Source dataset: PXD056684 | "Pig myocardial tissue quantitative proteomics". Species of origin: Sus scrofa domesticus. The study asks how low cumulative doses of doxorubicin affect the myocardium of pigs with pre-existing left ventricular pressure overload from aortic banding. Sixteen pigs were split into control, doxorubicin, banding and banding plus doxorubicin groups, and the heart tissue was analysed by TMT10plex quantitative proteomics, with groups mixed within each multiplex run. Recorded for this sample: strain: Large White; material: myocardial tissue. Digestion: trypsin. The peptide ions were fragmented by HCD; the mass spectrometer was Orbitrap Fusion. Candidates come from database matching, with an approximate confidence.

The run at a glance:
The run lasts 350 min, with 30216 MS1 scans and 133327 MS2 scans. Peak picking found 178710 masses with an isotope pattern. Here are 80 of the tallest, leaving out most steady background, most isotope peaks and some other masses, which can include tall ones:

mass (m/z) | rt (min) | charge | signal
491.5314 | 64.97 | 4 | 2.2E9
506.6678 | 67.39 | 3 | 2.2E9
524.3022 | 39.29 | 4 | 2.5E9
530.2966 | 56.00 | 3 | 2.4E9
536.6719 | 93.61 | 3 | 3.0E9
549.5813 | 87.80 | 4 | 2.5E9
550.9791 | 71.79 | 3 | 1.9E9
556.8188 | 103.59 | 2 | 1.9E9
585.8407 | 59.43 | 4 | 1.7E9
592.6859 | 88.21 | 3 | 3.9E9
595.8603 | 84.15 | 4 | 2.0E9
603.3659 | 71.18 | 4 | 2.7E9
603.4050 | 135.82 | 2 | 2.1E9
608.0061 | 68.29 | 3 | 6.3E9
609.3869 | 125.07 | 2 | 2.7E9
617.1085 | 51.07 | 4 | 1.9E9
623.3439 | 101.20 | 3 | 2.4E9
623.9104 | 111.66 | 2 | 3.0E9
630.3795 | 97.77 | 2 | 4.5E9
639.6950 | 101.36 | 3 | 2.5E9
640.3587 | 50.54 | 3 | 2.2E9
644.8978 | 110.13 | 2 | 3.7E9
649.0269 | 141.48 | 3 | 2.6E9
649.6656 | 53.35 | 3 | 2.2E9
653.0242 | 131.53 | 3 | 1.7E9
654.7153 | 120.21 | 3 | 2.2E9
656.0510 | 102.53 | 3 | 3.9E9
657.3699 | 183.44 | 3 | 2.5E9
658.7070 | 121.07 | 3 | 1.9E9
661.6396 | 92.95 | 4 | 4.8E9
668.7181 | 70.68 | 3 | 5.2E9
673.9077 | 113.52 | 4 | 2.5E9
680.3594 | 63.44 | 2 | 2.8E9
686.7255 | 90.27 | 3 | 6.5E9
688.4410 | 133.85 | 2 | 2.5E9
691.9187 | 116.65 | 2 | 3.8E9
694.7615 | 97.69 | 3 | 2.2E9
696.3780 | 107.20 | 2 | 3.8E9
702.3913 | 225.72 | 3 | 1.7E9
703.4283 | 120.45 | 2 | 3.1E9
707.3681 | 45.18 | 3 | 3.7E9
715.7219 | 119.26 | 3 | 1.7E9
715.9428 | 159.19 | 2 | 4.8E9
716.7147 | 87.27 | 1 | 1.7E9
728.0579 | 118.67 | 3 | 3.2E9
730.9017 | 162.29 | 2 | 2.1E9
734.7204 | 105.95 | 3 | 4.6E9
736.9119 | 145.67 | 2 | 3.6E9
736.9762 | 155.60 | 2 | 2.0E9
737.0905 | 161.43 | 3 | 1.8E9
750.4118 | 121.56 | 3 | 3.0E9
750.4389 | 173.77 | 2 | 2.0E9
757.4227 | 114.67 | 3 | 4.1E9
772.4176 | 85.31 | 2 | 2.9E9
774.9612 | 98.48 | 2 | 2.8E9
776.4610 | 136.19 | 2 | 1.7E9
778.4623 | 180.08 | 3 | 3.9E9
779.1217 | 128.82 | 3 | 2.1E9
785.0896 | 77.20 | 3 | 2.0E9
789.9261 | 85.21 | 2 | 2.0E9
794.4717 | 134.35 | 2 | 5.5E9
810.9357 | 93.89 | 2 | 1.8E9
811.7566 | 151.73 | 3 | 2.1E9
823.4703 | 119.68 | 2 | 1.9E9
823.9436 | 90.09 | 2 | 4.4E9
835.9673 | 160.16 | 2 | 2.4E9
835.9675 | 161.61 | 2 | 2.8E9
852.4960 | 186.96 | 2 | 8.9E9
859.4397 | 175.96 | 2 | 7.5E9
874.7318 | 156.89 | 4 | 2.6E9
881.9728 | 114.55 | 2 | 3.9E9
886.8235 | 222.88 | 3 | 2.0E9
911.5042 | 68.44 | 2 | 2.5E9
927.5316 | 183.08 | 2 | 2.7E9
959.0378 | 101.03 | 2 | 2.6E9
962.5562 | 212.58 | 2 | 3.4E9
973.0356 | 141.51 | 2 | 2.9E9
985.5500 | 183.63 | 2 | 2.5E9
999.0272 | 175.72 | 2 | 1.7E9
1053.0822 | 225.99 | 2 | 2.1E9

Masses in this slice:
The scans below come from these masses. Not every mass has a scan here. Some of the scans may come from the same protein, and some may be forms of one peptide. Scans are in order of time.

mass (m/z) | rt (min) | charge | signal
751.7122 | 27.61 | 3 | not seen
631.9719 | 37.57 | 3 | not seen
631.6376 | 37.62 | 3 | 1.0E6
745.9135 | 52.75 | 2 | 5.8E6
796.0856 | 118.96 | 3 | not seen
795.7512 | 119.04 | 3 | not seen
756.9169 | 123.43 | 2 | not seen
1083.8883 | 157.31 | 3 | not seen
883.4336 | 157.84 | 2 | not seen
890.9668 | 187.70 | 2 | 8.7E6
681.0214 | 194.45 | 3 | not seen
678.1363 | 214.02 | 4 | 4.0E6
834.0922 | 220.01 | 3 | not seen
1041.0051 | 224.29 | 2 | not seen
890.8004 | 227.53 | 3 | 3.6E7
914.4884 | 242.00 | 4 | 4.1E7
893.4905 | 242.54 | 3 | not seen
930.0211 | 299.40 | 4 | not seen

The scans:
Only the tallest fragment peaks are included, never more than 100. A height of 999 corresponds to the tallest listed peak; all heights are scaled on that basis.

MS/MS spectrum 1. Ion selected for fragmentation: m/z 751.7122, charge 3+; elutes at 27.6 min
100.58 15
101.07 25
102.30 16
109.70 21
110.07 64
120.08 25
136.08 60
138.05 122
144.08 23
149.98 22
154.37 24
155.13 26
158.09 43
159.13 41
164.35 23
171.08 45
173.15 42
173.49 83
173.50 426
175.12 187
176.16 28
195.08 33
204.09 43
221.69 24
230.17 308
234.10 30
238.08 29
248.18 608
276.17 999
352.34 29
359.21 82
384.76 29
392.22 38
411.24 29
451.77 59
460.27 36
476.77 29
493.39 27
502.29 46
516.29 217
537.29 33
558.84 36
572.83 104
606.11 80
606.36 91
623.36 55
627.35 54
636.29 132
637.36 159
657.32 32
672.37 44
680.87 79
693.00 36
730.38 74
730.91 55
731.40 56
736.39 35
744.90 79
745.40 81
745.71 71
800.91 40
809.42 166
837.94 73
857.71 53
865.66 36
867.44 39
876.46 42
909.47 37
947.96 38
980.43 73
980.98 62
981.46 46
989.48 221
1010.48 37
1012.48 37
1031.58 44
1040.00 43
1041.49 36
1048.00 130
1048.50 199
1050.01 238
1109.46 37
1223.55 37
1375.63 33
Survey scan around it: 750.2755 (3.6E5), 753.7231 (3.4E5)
Top candidate: [TMT6plex]-EGK[TMT6plex]EELESQEGTSDTR
Confidence: 0.99
Protein: Coiled-coil domain containing 9B (A0A8D0J3N9)
Matched peaks: 101.07 -> Imm-Q, 158.09 -> y1-NH3, 175.12 -> y1, 230.17 -> intact tag, 276.17 -> y2, 359.21 -> b1, 451.77 -> b4²⁺, 516.29 -> b5²⁺, 572.83 -> b6²⁺, 636.29 -> y6, 637.36 -> b7²⁺, 680.87 -> b8²⁺, 736.39 -> b9-NH3²⁺, 744.90 -> b9²⁺, 745.40 -> b9²⁺ iso1, 745.71 -> precursor-H2O³⁺, 800.91 -> b10-NH3²⁺, 809.42 -> b10²⁺, 837.94 -> b11²⁺, 947.96 -> y15²⁺, 980.43 -> y9, 989.48 -> b14²⁺, 1031.58 -> b5, 1109.46 -> y10

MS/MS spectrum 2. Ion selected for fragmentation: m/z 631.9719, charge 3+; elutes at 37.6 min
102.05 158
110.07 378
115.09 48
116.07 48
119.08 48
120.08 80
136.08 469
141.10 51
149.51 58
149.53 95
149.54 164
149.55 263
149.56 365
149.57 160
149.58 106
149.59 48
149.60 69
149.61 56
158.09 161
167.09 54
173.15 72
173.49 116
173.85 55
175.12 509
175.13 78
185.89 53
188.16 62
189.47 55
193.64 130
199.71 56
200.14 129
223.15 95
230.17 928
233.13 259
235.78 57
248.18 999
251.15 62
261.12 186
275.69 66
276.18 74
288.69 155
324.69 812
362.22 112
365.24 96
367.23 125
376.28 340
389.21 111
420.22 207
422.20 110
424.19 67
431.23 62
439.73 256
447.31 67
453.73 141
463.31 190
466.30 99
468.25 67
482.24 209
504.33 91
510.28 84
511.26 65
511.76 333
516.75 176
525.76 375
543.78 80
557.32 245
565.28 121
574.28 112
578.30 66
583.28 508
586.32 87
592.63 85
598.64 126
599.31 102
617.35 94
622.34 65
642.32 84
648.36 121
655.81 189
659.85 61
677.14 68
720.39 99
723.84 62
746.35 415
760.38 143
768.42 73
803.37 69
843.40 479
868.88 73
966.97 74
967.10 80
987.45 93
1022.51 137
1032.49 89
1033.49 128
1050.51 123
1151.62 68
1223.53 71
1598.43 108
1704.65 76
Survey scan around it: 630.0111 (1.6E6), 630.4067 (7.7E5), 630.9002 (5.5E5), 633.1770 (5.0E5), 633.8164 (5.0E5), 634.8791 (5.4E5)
Top candidate: [TMT6plex]-RFDEEGSPYYSSAR as its M+1 isotope
Confidence: 0.99
Protein: Methylcrotonoyl-CoA carboxylase beta chain, mitochondrial (MCCC2, A0A0B8S051)
Matched peaks: 102.05 -> Imm-E, 120.08 -> Imm-F, 136.08 -> Imm-Y, 158.09 -> y1-NH3, 175.12 -> y1, 193.64 -> b1²⁺, 230.17 -> intact tag, 324.69 -> b3²⁺, 389.21 -> b4²⁺, 420.22 -> y4, 422.20 -> y7²⁺, 424.19 -> internal PYY, 453.73 -> b5²⁺, 482.24 -> b6²⁺, 516.75 -> b7-H2O²⁺, 525.76 -> b7²⁺, 565.28 -> y5-H2O, 574.28 -> b8²⁺, 583.28 -> y5, 648.36 -> b3, 655.81 -> b9²⁺, 746.35 -> y6, 760.38 -> b4-NH3, 843.40 -> y7, 987.45 -> y9, 1022.51 -> a7, 1032.49 -> b7-H2O, 1033.49 -> b7-NH3, 1050.51 -> b7

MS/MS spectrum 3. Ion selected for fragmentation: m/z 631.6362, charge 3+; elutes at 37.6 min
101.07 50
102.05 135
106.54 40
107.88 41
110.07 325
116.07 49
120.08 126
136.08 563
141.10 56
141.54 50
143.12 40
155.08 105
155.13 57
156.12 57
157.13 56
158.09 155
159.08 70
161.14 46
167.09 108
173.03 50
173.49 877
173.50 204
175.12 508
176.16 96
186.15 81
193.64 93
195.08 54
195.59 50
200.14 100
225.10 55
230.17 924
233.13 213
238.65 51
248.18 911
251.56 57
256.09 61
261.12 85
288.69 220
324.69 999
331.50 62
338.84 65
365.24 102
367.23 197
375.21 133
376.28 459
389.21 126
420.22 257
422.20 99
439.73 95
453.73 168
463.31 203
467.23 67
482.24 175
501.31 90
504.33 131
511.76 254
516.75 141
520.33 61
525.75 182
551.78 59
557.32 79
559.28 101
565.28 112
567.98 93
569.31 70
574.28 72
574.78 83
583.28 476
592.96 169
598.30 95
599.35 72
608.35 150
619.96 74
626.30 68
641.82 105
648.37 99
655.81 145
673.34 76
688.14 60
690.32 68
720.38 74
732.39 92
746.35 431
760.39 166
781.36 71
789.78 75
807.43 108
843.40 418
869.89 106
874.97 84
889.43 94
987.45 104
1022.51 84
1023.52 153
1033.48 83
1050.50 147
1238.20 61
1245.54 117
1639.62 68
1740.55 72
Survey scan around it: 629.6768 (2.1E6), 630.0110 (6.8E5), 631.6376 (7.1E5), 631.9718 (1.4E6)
Top candidate: [TMT6plex]-RFDEEGSPYYSSAR
Confidence: 0.99
Protein: Methylcrotonoyl-CoA carboxylase beta chain, mitochondrial (MCCC2, A0A0B8S051)
Matched peaks: 102.05 -> Imm-E, 120.08 -> Imm-F, 136.08 -> Imm-Y, 158.09 -> y1-NH3, 175.12 -> y1, 193.64 -> b1²⁺, 230.17 -> intact tag, 324.69 -> b3²⁺, 389.21 -> b4²⁺, 420.22 -> y4, 422.20 -> y7²⁺, 453.73 -> b5²⁺, 482.24 -> b6²⁺, 516.75 -> b7-H2O²⁺, 525.75 -> b7²⁺, 565.28 -> y5-H2O, 574.28 -> b8²⁺, 574.78 -> b8²⁺ iso1, 583.28 -> y5, 648.37 -> b3, 655.81 -> b9²⁺, 746.35 -> y6, 760.39 -> b4-NH3, 843.40 -> y7, 889.43 -> b5-NH3, 987.45 -> y9, 1022.51 -> a7, 1033.48 -> b7-NH3, 1050.50 -> b7, 1245.54 -> y11

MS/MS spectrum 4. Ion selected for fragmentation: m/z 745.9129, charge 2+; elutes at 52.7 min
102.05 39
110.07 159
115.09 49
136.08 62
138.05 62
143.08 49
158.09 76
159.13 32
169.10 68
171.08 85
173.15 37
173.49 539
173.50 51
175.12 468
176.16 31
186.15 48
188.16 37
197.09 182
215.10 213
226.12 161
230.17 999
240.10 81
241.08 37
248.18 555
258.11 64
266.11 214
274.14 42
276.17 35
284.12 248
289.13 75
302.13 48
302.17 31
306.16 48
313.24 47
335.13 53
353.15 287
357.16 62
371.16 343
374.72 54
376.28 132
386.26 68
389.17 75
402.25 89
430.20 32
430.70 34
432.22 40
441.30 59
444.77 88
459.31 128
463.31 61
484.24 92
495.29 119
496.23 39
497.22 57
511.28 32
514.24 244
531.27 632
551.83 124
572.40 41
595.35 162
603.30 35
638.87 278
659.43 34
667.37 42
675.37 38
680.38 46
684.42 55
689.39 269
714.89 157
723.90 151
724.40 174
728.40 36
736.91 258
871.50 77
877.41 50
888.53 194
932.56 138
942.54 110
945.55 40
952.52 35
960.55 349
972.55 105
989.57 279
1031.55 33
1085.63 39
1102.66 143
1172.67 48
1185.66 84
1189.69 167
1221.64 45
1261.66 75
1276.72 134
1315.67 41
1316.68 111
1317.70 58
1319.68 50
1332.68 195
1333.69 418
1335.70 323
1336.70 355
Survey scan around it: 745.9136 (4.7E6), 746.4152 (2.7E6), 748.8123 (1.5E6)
Top candidate: [Acetyl]-ATSSLTK[TMT6plex]PQMR
Confidence: 0.99
Protein: Cytochrome c oxidase subunit 6C (COX6C, A1XQT2)
Matched peaks: 158.09 -> y1-NH3, 175.12 -> y1, 197.09 -> b2-H2O, 215.10 -> b2, 226.12 -> internal PQ, 230.17 -> intact tag, 274.14 -> a3, 284.12 -> b3-H2O, 289.13 -> y2-NH3, 302.13 -> b3, 302.17 -> internal SLT, 306.16 -> y2, 357.16 -> internal PQM, 371.16 -> b4-H2O, 389.17 -> b4, 441.30 -> internal TK[TMT6plex]-H2O, 444.77 -> y5²⁺, 459.31 -> internal TK[TMT6plex], 484.24 -> b5-H2O, 495.29 -> y6²⁺, 514.24 -> y4-NH3, 531.27 -> y4, 551.83 -> y7²⁺, 572.40 -> internal LTK[TMT6plex], 595.35 -> y8²⁺, 603.30 -> b6, 638.87 -> y9²⁺, 659.43 -> internal SLTK[TMT6plex], 680.38 -> y10-H2O²⁺, 684.42 -> internal TK[TMT6plex]PQ, 689.39 -> y10²⁺, 736.91 -> precursor-H2O²⁺, 871.50 -> y5-NH3, 888.53 -> y5, 932.56 -> a7, 942.54 -> b7-H2O, 960.55 -> b7, 972.55 -> y6-NH3, 989.57 -> y6, 1085.63 -> y7-NH3, 1102.66 -> y7, 1172.67 -> y8-NH3, 1185.66 -> b9, 1189.69 -> y8, 1276.72 -> y9

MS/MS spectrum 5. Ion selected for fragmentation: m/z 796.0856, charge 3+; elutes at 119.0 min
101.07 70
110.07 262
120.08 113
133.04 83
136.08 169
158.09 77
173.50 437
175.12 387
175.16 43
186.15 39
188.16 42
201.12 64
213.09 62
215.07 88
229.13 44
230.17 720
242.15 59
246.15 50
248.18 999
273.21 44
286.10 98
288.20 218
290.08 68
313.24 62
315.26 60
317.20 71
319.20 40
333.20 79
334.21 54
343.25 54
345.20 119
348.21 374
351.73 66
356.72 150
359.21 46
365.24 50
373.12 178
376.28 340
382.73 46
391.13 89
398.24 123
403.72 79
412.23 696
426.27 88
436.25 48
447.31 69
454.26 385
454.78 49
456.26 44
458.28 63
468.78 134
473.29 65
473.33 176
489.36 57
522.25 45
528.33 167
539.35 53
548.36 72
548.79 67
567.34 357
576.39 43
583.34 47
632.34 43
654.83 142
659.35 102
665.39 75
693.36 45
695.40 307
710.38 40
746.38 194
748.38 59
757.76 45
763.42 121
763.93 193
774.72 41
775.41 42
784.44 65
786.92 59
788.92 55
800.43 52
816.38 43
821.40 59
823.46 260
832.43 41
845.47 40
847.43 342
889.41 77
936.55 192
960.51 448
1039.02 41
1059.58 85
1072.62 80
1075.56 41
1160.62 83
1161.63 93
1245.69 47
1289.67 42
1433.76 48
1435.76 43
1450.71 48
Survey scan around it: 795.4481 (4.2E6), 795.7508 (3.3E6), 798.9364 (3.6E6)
Top candidate: [TMT6plex]-SHIQQIC[Carbamidomethyl]ETVLTSGENLAR as its M+1 isotope
Confidence: 0.99
Protein: Glutathione S-transferase LANCL1 (LANCL1, A0A8D0MU85)
Matched peaks: 101.07 -> Imm-Q, 110.07 -> Imm-H, 133.04 -> Imm-C(cam), 158.09 -> y1-NH3, 175.12 -> y1, 201.12 -> internal TV, 229.13 -> y2-NH3, 230.17 -> intact tag, 242.15 -> internal IQ, 246.15 -> y2, 290.08 -> internal C[Carbamidomethyl]E, 317.20 -> b1, 348.21 -> b4²⁺, 373.12 -> internal C[Carbamidomethyl]ET-H2O, 391.13 -> internal C[Carbamidomethyl]ET, 403.72 -> b5-NH3²⁺, 412.23 -> b5²⁺, 426.27 -> a2, 436.25 -> b2-H2O, 454.26 -> b2, 456.26 -> y4-NH3, 468.78 -> b6²⁺, 473.29 -> y4, 539.35 -> a3, 548.79 -> b7²⁺, 567.34 -> b3, 654.83 -> b9-H2O²⁺, 659.35 -> y6, 695.40 -> b4, 746.38 -> y7, 823.46 -> b5, 847.43 -> y8, 936.55 -> b6, 960.51 -> y9, 1059.58 -> y10, 1160.62 -> y11, 1161.63 -> y11 iso1, 1289.67 -> y12

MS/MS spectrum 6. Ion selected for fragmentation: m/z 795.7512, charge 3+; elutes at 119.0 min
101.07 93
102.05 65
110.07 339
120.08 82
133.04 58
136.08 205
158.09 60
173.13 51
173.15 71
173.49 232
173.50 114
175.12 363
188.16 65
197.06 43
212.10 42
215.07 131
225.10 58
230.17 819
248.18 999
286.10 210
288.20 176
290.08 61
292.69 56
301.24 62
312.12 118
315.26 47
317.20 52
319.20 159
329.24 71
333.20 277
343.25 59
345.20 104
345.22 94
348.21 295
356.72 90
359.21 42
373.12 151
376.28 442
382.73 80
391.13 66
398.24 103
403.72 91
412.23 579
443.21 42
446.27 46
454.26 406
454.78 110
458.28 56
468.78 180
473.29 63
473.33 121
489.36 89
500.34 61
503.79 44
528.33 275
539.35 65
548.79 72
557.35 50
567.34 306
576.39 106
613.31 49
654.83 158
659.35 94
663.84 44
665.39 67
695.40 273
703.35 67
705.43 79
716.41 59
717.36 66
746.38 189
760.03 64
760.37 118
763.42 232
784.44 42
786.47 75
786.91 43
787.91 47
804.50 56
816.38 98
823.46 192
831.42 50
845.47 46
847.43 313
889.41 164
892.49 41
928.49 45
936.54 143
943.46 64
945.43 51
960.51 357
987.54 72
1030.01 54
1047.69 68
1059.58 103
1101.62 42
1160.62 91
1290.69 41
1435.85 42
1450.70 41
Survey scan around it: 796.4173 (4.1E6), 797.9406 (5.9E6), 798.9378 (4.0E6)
Top candidate: [TMT6plex]-SHIQQIC[Carbamidomethyl]ETVLTSGENLAR
Confidence: 0.99
Protein: Glutathione S-transferase LANCL1 (LANCL1, A0A8D0MU85)
Matched peaks: 101.07 -> Imm-Q, 102.05 -> Imm-E, 110.07 -> Imm-H, 133.04 -> Imm-C(cam), 158.09 -> y1-NH3, 175.12 -> y1, 230.17 -> intact tag, 317.20 -> b1, 348.21 -> b4²⁺, 373.12 -> internal C[Carbamidomethyl]ET-H2O, 391.13 -> internal C[Carbamidomethyl]ET, 403.72 -> b5-NH3²⁺, 412.23 -> b5²⁺, 454.26 -> b2, 468.78 -> b6²⁺, 473.29 -> y4, 539.35 -> a3, 548.79 -> b7²⁺, 567.34 -> b3, 613.31 -> b8²⁺, 654.83 -> b9-H2O²⁺, 659.35 -> y6, 663.84 -> b9²⁺, 695.40 -> b4, 746.38 -> y7, 823.46 -> b5, 847.43 -> y8, 936.54 -> b6, 960.51 -> y9, 1059.58 -> y10, 1160.62 -> y11

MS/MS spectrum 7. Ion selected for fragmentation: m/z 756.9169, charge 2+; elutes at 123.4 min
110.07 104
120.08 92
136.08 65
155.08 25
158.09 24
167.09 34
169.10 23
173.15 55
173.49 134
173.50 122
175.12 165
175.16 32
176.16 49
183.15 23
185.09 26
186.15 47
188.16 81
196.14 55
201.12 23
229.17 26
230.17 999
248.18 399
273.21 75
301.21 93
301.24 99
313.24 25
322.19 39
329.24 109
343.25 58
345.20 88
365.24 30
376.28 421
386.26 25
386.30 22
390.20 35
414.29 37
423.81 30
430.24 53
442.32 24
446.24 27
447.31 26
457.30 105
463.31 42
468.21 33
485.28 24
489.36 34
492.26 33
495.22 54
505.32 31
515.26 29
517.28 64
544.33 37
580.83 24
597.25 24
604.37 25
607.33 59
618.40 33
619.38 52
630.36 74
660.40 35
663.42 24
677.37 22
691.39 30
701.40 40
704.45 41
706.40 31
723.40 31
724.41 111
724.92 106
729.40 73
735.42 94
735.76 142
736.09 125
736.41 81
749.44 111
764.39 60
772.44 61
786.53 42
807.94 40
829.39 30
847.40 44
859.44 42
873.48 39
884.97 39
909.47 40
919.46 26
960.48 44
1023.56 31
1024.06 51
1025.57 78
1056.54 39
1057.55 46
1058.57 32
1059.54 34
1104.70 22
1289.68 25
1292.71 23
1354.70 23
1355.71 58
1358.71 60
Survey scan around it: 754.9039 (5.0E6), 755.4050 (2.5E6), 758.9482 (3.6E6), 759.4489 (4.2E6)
Top candidate: [TMT6plex]-VQFC[Carbamidomethyl]PFEK[TMT6plex]
Confidence: 0.99
Protein: Mitochondrial ribosomal protein L53 (A0A4X1W780)
Matched peaks: 120.08 -> Imm-F, 230.17 -> intact tag, 301.24 -> a1, 329.24 -> b1, 376.28 -> y1, 457.30 -> b2, 505.32 -> y2, 604.37 -> b3, 749.44 -> y4, 764.39 -> b4, 909.47 -> y5, 1056.54 -> y6, 1057.55 -> y6 iso1

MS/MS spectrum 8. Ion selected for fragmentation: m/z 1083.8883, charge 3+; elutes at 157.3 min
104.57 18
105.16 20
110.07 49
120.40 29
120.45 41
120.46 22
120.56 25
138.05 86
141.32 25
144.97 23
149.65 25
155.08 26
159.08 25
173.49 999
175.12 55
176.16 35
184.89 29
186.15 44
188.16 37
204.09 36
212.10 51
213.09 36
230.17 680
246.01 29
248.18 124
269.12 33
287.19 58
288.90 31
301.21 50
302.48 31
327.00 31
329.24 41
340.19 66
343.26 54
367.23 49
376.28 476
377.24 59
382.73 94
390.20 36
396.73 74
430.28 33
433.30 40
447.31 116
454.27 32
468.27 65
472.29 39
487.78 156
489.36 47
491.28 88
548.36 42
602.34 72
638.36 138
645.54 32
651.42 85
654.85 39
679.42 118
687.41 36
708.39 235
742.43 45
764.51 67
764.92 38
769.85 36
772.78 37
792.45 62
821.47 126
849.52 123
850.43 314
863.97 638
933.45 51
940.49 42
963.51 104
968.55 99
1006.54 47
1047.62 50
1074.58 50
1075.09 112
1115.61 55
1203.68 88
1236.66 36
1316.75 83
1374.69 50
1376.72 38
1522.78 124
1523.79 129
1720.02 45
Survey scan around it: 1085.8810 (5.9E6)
Top candidate: [TMT6plex]-HTGPGILSMANAGPNTNGSQFFIC[Carbamidomethyl]TAK[TMT6plex]
Confidence: 0.90
Protein: Peptidyl-prolyl cis-trans isomerase A (PPIA, P62936)
Matched peaks: 110.07 -> Imm-H, 212.10 -> internal GPG, 230.17 -> intact tag, 269.12 -> internal GPN, 340.19 -> b5²⁺, 367.23 -> b1, 376.28 -> y1, 396.73 -> b6²⁺, 430.28 -> y2-NH3, 447.31 -> y2, 468.27 -> b2, 487.78 -> b8-H2O²⁺, 548.36 -> y3, 654.85 -> b11²⁺, 708.39 -> y4, 792.45 -> b6, 821.47 -> y5, 968.55 -> y6, 1115.61 -> y7

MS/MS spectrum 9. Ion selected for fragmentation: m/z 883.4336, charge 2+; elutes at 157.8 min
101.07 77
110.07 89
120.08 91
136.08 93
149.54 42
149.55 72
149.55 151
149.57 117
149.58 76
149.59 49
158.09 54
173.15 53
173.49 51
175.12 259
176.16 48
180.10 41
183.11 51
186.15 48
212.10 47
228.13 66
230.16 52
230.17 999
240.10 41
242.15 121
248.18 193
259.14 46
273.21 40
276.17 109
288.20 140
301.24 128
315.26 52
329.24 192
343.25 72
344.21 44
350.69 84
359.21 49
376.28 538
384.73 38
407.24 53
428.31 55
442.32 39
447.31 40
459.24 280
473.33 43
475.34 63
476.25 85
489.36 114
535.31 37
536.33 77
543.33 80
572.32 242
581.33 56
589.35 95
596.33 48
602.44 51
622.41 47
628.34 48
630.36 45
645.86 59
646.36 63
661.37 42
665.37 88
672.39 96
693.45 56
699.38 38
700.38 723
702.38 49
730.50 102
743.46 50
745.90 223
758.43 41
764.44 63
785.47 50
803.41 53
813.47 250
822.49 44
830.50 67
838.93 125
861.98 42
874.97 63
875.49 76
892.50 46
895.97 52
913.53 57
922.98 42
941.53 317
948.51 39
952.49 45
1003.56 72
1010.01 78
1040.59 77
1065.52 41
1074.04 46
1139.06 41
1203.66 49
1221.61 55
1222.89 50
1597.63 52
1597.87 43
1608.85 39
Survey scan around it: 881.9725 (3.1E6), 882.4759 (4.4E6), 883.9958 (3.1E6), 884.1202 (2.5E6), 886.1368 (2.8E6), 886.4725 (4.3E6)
Top candidate: unassigned

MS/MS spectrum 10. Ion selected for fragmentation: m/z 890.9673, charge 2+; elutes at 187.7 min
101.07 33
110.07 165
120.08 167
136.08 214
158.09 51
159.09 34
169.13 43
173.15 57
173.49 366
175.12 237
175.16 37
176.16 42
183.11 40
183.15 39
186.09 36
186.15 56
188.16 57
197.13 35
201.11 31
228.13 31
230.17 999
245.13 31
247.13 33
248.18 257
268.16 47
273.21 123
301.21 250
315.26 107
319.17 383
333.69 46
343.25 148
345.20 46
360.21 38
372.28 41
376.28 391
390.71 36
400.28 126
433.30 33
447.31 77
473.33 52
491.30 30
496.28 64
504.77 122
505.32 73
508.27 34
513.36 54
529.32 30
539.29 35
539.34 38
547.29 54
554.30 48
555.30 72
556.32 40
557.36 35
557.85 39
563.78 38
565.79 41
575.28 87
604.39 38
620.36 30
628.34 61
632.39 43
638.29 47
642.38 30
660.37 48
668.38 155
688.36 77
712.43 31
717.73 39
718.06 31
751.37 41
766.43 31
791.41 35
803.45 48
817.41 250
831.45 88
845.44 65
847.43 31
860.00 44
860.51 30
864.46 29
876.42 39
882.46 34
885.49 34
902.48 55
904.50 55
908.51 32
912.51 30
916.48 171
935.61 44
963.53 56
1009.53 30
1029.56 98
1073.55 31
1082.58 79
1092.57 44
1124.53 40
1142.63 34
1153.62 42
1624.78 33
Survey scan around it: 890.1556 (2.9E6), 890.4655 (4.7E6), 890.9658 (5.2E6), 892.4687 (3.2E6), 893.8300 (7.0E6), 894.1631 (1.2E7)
Top candidate: [TMT6plex]-AC[Carbamidomethyl]NLEVILGFDGSR as its M+1 isotope
Confidence: 0.90
Protein: Collagen alpha-3(VI) chain (A0A8D1GXN3)
Matched peaks: 120.08 -> Imm-F, 158.09 -> y1-NH3, 175.12 -> y1, 230.17 -> intact tag, 245.13 -> y2-NH3, 273.21 -> a1, 301.21 -> b1, 319.17 -> y3, 547.29 -> a3, 575.28 -> b3, 638.29 -> y6, 660.37 -> a4, 688.36 -> b4, 751.37 -> y7, 817.41 -> b5, 847.43 -> y8-NH3, 864.46 -> y8, 916.48 -> b6, 963.53 -> y9, 1029.56 -> b7, 1092.57 -> y10

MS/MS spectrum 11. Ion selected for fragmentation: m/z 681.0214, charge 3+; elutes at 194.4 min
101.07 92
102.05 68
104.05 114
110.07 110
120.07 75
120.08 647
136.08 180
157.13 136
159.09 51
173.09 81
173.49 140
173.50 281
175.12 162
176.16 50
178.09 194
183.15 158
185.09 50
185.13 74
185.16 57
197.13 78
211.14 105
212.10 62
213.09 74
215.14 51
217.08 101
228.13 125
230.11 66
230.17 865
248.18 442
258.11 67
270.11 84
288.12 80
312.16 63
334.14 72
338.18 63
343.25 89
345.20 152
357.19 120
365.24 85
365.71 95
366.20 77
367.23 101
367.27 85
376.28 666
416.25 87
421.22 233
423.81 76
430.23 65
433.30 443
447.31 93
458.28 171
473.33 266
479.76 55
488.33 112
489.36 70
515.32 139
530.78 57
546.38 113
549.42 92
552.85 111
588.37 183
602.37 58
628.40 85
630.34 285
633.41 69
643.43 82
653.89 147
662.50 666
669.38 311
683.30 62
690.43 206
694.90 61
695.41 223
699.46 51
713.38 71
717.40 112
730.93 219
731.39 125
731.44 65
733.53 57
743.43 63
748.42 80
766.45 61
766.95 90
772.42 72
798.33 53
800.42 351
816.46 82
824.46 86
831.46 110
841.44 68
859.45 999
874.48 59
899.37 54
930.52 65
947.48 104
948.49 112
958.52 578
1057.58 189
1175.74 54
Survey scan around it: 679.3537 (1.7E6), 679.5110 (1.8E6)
Top candidate: [TMT6plex]-DIPNMFMDSAGSLGK[TMT6plex]
Confidence: 0.99
Protein: Erlin (ERLIN2, A0A5G2QQ72)
Matched peaks: 104.05 -> Imm-M, 120.08 -> Imm-F, 230.17 -> intact tag, 345.20 -> b1, 376.28 -> y1, 433.30 -> y2, 458.28 -> b2, 546.38 -> y3, 633.41 -> y4, 669.38 -> b4, 690.43 -> y5, 772.42 -> a5, 800.42 -> b5, 947.48 -> b6, 948.49 -> b6 iso1

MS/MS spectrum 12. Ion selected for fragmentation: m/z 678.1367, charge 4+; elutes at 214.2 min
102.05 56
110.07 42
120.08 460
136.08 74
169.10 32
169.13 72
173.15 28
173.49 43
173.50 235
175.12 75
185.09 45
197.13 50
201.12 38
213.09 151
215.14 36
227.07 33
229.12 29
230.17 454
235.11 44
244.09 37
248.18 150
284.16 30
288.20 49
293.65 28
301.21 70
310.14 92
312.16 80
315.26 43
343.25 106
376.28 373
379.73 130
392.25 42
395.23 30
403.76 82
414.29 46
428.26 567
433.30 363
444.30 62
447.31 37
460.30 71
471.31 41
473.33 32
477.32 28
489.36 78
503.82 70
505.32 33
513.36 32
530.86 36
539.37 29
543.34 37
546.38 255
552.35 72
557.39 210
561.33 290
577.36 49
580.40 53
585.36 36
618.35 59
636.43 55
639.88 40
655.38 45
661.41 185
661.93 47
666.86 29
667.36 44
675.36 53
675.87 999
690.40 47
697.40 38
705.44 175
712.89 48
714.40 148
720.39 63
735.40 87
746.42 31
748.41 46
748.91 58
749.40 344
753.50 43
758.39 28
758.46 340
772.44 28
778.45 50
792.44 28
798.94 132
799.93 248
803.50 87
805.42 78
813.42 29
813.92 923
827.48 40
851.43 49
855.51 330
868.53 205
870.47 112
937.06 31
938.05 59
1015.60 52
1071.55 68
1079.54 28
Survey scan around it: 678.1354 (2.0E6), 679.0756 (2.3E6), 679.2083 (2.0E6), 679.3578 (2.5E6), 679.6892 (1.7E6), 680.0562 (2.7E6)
Top candidate: no reliable match
Part of the spectrum fits: [TMT6plex]-ITLPVDFVTADK[TMT6plex]FDENAK[TMT6plex], 4+, precursor 678.39. Ions: 376.28 -> y1, 444.30 -> b2, 447.31 -> y2, 557.39 -> b3, 690.40 -> y4, 753.50 -> b5, 868.53 -> b6, 1015.60 -> b7

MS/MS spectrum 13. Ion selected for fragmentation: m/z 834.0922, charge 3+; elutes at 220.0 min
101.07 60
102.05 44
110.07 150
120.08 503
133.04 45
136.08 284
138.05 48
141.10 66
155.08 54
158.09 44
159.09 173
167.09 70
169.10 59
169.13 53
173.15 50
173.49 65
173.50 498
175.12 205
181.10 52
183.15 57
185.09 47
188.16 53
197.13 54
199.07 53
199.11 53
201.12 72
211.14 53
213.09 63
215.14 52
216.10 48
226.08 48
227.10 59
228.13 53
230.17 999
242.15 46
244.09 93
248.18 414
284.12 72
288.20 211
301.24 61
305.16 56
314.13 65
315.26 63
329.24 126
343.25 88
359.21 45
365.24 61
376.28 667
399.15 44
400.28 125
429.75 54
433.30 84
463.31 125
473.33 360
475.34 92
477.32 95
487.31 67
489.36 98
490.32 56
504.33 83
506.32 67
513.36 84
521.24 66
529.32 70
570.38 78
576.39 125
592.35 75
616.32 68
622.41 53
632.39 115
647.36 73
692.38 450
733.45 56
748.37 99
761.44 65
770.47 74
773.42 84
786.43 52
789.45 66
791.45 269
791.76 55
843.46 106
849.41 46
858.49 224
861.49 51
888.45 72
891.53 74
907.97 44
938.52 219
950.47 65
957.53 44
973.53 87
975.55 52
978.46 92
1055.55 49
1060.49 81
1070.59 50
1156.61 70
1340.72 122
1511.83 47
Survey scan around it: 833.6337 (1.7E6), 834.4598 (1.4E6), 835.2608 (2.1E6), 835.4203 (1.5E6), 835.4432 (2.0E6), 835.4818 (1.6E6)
Top candidate: [TMT6plex]-YLADVFPTDFEDPEGAQK[TMT6plex]
Confidence: 0.99
Protein: Serpin family A member 5 (SERPINA5, A0A8D1FD81)
Matched peaks: 101.07 -> Imm-Q, 102.05 -> Imm-E, 120.08 -> Imm-F, 136.08 -> Imm-Y, 230.17 -> intact tag, 284.12 -> internal PEG, 314.13 -> internal PTD, 365.24 -> a1, 376.28 -> y1, 399.15 -> internal DPEG, 429.75 -> y6²⁺, 487.31 -> y2-NH3, 504.33 -> y2, 506.32 -> b2, 616.32 -> y9-H2O²⁺, 632.39 -> y4, 692.38 -> b4, 761.44 -> y5, 791.45 -> b5, 858.49 -> y6, 938.52 -> b6

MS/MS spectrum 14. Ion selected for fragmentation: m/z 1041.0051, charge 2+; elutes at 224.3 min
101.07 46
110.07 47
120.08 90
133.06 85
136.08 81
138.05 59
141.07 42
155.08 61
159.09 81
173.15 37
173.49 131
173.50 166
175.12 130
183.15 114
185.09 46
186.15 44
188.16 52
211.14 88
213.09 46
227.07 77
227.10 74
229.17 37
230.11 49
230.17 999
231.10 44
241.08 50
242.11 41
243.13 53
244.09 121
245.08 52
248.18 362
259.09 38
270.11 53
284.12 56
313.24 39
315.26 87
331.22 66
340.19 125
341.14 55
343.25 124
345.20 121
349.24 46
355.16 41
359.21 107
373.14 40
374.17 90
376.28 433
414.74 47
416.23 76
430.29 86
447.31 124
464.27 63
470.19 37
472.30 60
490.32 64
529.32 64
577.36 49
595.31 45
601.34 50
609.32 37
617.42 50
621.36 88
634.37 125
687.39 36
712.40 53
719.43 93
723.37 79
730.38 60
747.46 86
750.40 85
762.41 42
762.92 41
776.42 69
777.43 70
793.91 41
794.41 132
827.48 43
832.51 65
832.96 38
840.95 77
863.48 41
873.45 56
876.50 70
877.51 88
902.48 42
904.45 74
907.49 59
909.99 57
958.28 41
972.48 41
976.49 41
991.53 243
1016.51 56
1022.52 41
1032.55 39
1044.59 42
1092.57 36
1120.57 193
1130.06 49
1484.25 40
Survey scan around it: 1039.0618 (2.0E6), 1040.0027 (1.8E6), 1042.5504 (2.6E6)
Top candidate: [TMT6plex]-LSFGLEDEPLEAGTEEN as its M+2 isotope
Confidence: 0.99
Protein: Erlin (ERLIN2, A0A5G2QQ72)
Matched peaks: 120.08 -> Imm-F, 133.06 -> y1, 230.17 -> intact tag, 244.09 -> y2-H2O, 245.08 -> y2-NH3, 315.26 -> a1, 343.25 -> b1, 373.14 -> y3-H2O, 430.29 -> b2, 577.36 -> b3, 634.37 -> b4, 747.46 -> b5, 876.50 -> b6, 877.51 -> b6 iso1, 991.53 -> b7, 1092.57 -> a8, 1120.57 -> b8

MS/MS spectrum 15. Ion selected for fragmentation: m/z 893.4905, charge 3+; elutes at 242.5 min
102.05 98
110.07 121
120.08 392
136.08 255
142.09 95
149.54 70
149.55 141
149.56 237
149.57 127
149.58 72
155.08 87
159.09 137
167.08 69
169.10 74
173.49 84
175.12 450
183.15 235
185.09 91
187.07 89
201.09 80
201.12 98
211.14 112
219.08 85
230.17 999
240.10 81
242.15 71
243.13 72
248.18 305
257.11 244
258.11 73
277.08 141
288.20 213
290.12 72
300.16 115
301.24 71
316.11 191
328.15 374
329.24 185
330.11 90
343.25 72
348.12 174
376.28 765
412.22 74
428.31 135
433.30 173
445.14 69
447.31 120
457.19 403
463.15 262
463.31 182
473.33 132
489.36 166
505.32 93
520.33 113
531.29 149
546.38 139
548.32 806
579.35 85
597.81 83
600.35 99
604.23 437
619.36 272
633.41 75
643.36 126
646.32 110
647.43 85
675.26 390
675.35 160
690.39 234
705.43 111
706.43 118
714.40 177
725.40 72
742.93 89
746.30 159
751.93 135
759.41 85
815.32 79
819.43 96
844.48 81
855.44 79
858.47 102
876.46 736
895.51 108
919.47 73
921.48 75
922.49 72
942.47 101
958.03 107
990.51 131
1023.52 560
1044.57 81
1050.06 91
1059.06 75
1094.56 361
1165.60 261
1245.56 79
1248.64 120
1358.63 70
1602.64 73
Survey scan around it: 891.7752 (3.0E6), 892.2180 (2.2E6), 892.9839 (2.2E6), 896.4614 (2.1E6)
Top candidate: unassigned

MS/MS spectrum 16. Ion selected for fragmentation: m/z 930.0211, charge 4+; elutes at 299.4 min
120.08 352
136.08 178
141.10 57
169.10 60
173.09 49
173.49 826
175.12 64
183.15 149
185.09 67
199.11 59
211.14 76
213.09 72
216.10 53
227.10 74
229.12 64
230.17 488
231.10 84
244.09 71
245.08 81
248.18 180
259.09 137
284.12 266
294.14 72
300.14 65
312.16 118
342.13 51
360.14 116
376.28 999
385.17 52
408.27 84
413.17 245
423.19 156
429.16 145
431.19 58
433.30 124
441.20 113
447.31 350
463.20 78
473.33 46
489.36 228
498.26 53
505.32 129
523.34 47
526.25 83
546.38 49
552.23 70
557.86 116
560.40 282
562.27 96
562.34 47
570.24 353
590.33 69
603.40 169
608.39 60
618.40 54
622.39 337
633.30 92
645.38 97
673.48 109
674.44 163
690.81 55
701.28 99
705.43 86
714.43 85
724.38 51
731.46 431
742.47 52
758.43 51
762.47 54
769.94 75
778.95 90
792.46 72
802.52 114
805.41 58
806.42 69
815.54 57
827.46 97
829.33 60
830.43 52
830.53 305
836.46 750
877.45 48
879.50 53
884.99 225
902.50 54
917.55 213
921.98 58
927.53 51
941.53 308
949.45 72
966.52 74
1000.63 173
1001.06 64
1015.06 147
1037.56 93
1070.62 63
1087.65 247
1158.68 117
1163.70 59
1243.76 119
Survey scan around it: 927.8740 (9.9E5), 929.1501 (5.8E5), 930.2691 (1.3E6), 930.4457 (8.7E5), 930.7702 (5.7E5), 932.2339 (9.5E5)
Top candidate: [TMT6plex]-K[TMT6plex]LDVTVEPSEDPLFPADELYGIVGANLK[TMT6plex]
Confidence: 0.99
Protein: Methylcrotonoyl-CoA carboxylase beta chain, mitochondrial (MCCC2, A0A0B8S051)
Matched peaks: 120.08 -> Imm-F, 136.08 -> Imm-Y, 141.10 -> internal PA-CO, 169.10 -> internal PA, 183.15 -> internal PL-CO, 185.09 -> internal PS, 199.11 -> internal EP-CO, 211.14 -> internal PL, 213.09 -> internal DP, 227.10 -> internal EP, 229.12 -> internal LD, 230.17 -> intact tag, 245.08 -> internal ED, 284.12 -> internal PAD, 342.13 -> internal EDP, 376.28 -> y1, 408.27 -> b3²⁺, 413.17 -> internal PADE, 429.16 -> internal PSED, 431.19 -> internal FPAD, 489.36 -> y2, 526.25 -> internal PADEL, 557.86 -> b6²⁺, 603.40 -> y3, 622.39 -> b7²⁺, 674.44 -> y4, 705.43 -> b9-H2O²⁺, 714.43 -> b9²⁺, 731.46 -> y5, 769.94 -> b10-H2O²⁺, 778.95 -> b10²⁺, 815.54 -> b3, 827.46 -> b11-H2O²⁺, 830.53 -> y6, 836.46 -> b11²⁺, 884.99 -> b12²⁺, 941.53 -> b13²⁺, 1000.63 -> y8, 1015.06 -> b14²⁺, 1163.70 -> y9, 1243.76 -> b7

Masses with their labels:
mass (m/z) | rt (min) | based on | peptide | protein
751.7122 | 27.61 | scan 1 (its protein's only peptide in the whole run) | [TMT6plex]-EGK[TMT6plex]EELESQEGTSDTR | Coiled-coil domain containing 9B (A0A8D0J3N9) (rests on one peptide)
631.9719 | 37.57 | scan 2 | [TMT6plex]-RFDEEGSPYYSSAR as its M+1 isotope | MCCC2
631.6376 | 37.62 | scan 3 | [TMT6plex]-RFDEEGSPYYSSAR | MCCC2
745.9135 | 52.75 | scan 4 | [Acetyl]-ATSSLTK[TMT6plex]PQMR | COX6C
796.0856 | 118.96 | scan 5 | [TMT6plex]-SHIQQIC[Carbamidomethyl]ETVLTSGENLAR as its M+1 isotope | LANCL1
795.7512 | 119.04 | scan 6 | [TMT6plex]-SHIQQIC[Carbamidomethyl]ETVLTSGENLAR | LANCL1
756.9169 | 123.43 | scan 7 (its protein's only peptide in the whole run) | [TMT6plex]-VQFC[Carbamidomethyl]PFEK[TMT6plex] | Mitochondrial ribosomal protein L53 (A0A4X1W780) (rests on one peptide)
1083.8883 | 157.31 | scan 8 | [TMT6plex]-HTGPGILSMANAGPNTNGSQFFIC[Carbamidomethyl]TAK[TMT6plex] | PPIA
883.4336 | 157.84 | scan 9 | unassigned | -
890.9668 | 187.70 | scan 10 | [TMT6plex]-AC[Carbamidomethyl]NLEVILGFDGSR as its M+1 isotope | Collagen alpha-3(VI) chain (A0A8D1GXN3)
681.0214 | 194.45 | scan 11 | [TMT6plex]-DIPNMFMDSAGSLGK[TMT6plex] | ERLIN2
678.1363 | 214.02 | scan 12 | unassigned | -
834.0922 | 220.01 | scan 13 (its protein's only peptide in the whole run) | [TMT6plex]-YLADVFPTDFEDPEGAQK[TMT6plex] | SERPINA5 (rests on one peptide)
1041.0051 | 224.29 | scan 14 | [TMT6plex]-LSFGLEDEPLEAGTEEN as its M+2 isotope | ERLIN2
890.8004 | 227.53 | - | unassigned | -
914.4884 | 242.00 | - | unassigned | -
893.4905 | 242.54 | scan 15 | unassigned | -
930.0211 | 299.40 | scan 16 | [TMT6plex]-K[TMT6plex]LDVTVEPSEDPLFPADELYGIVGANLK[TMT6plex] | MCCC2

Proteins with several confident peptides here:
- Scans 2, 3 and 16: 2 peptides of Methylcrotonoyl-CoA carboxylase beta chain, mitochondrial (MCCC2, A0A0B8S051). These scans cover residues 299-326 and 512-525 of its 563 residues.
- Scans 11 and 14: 2 peptides of Erlin (ERLIN2, A0A5G2QQ72). These scans cover residues 345-359 and 368-384 of its 384 residues.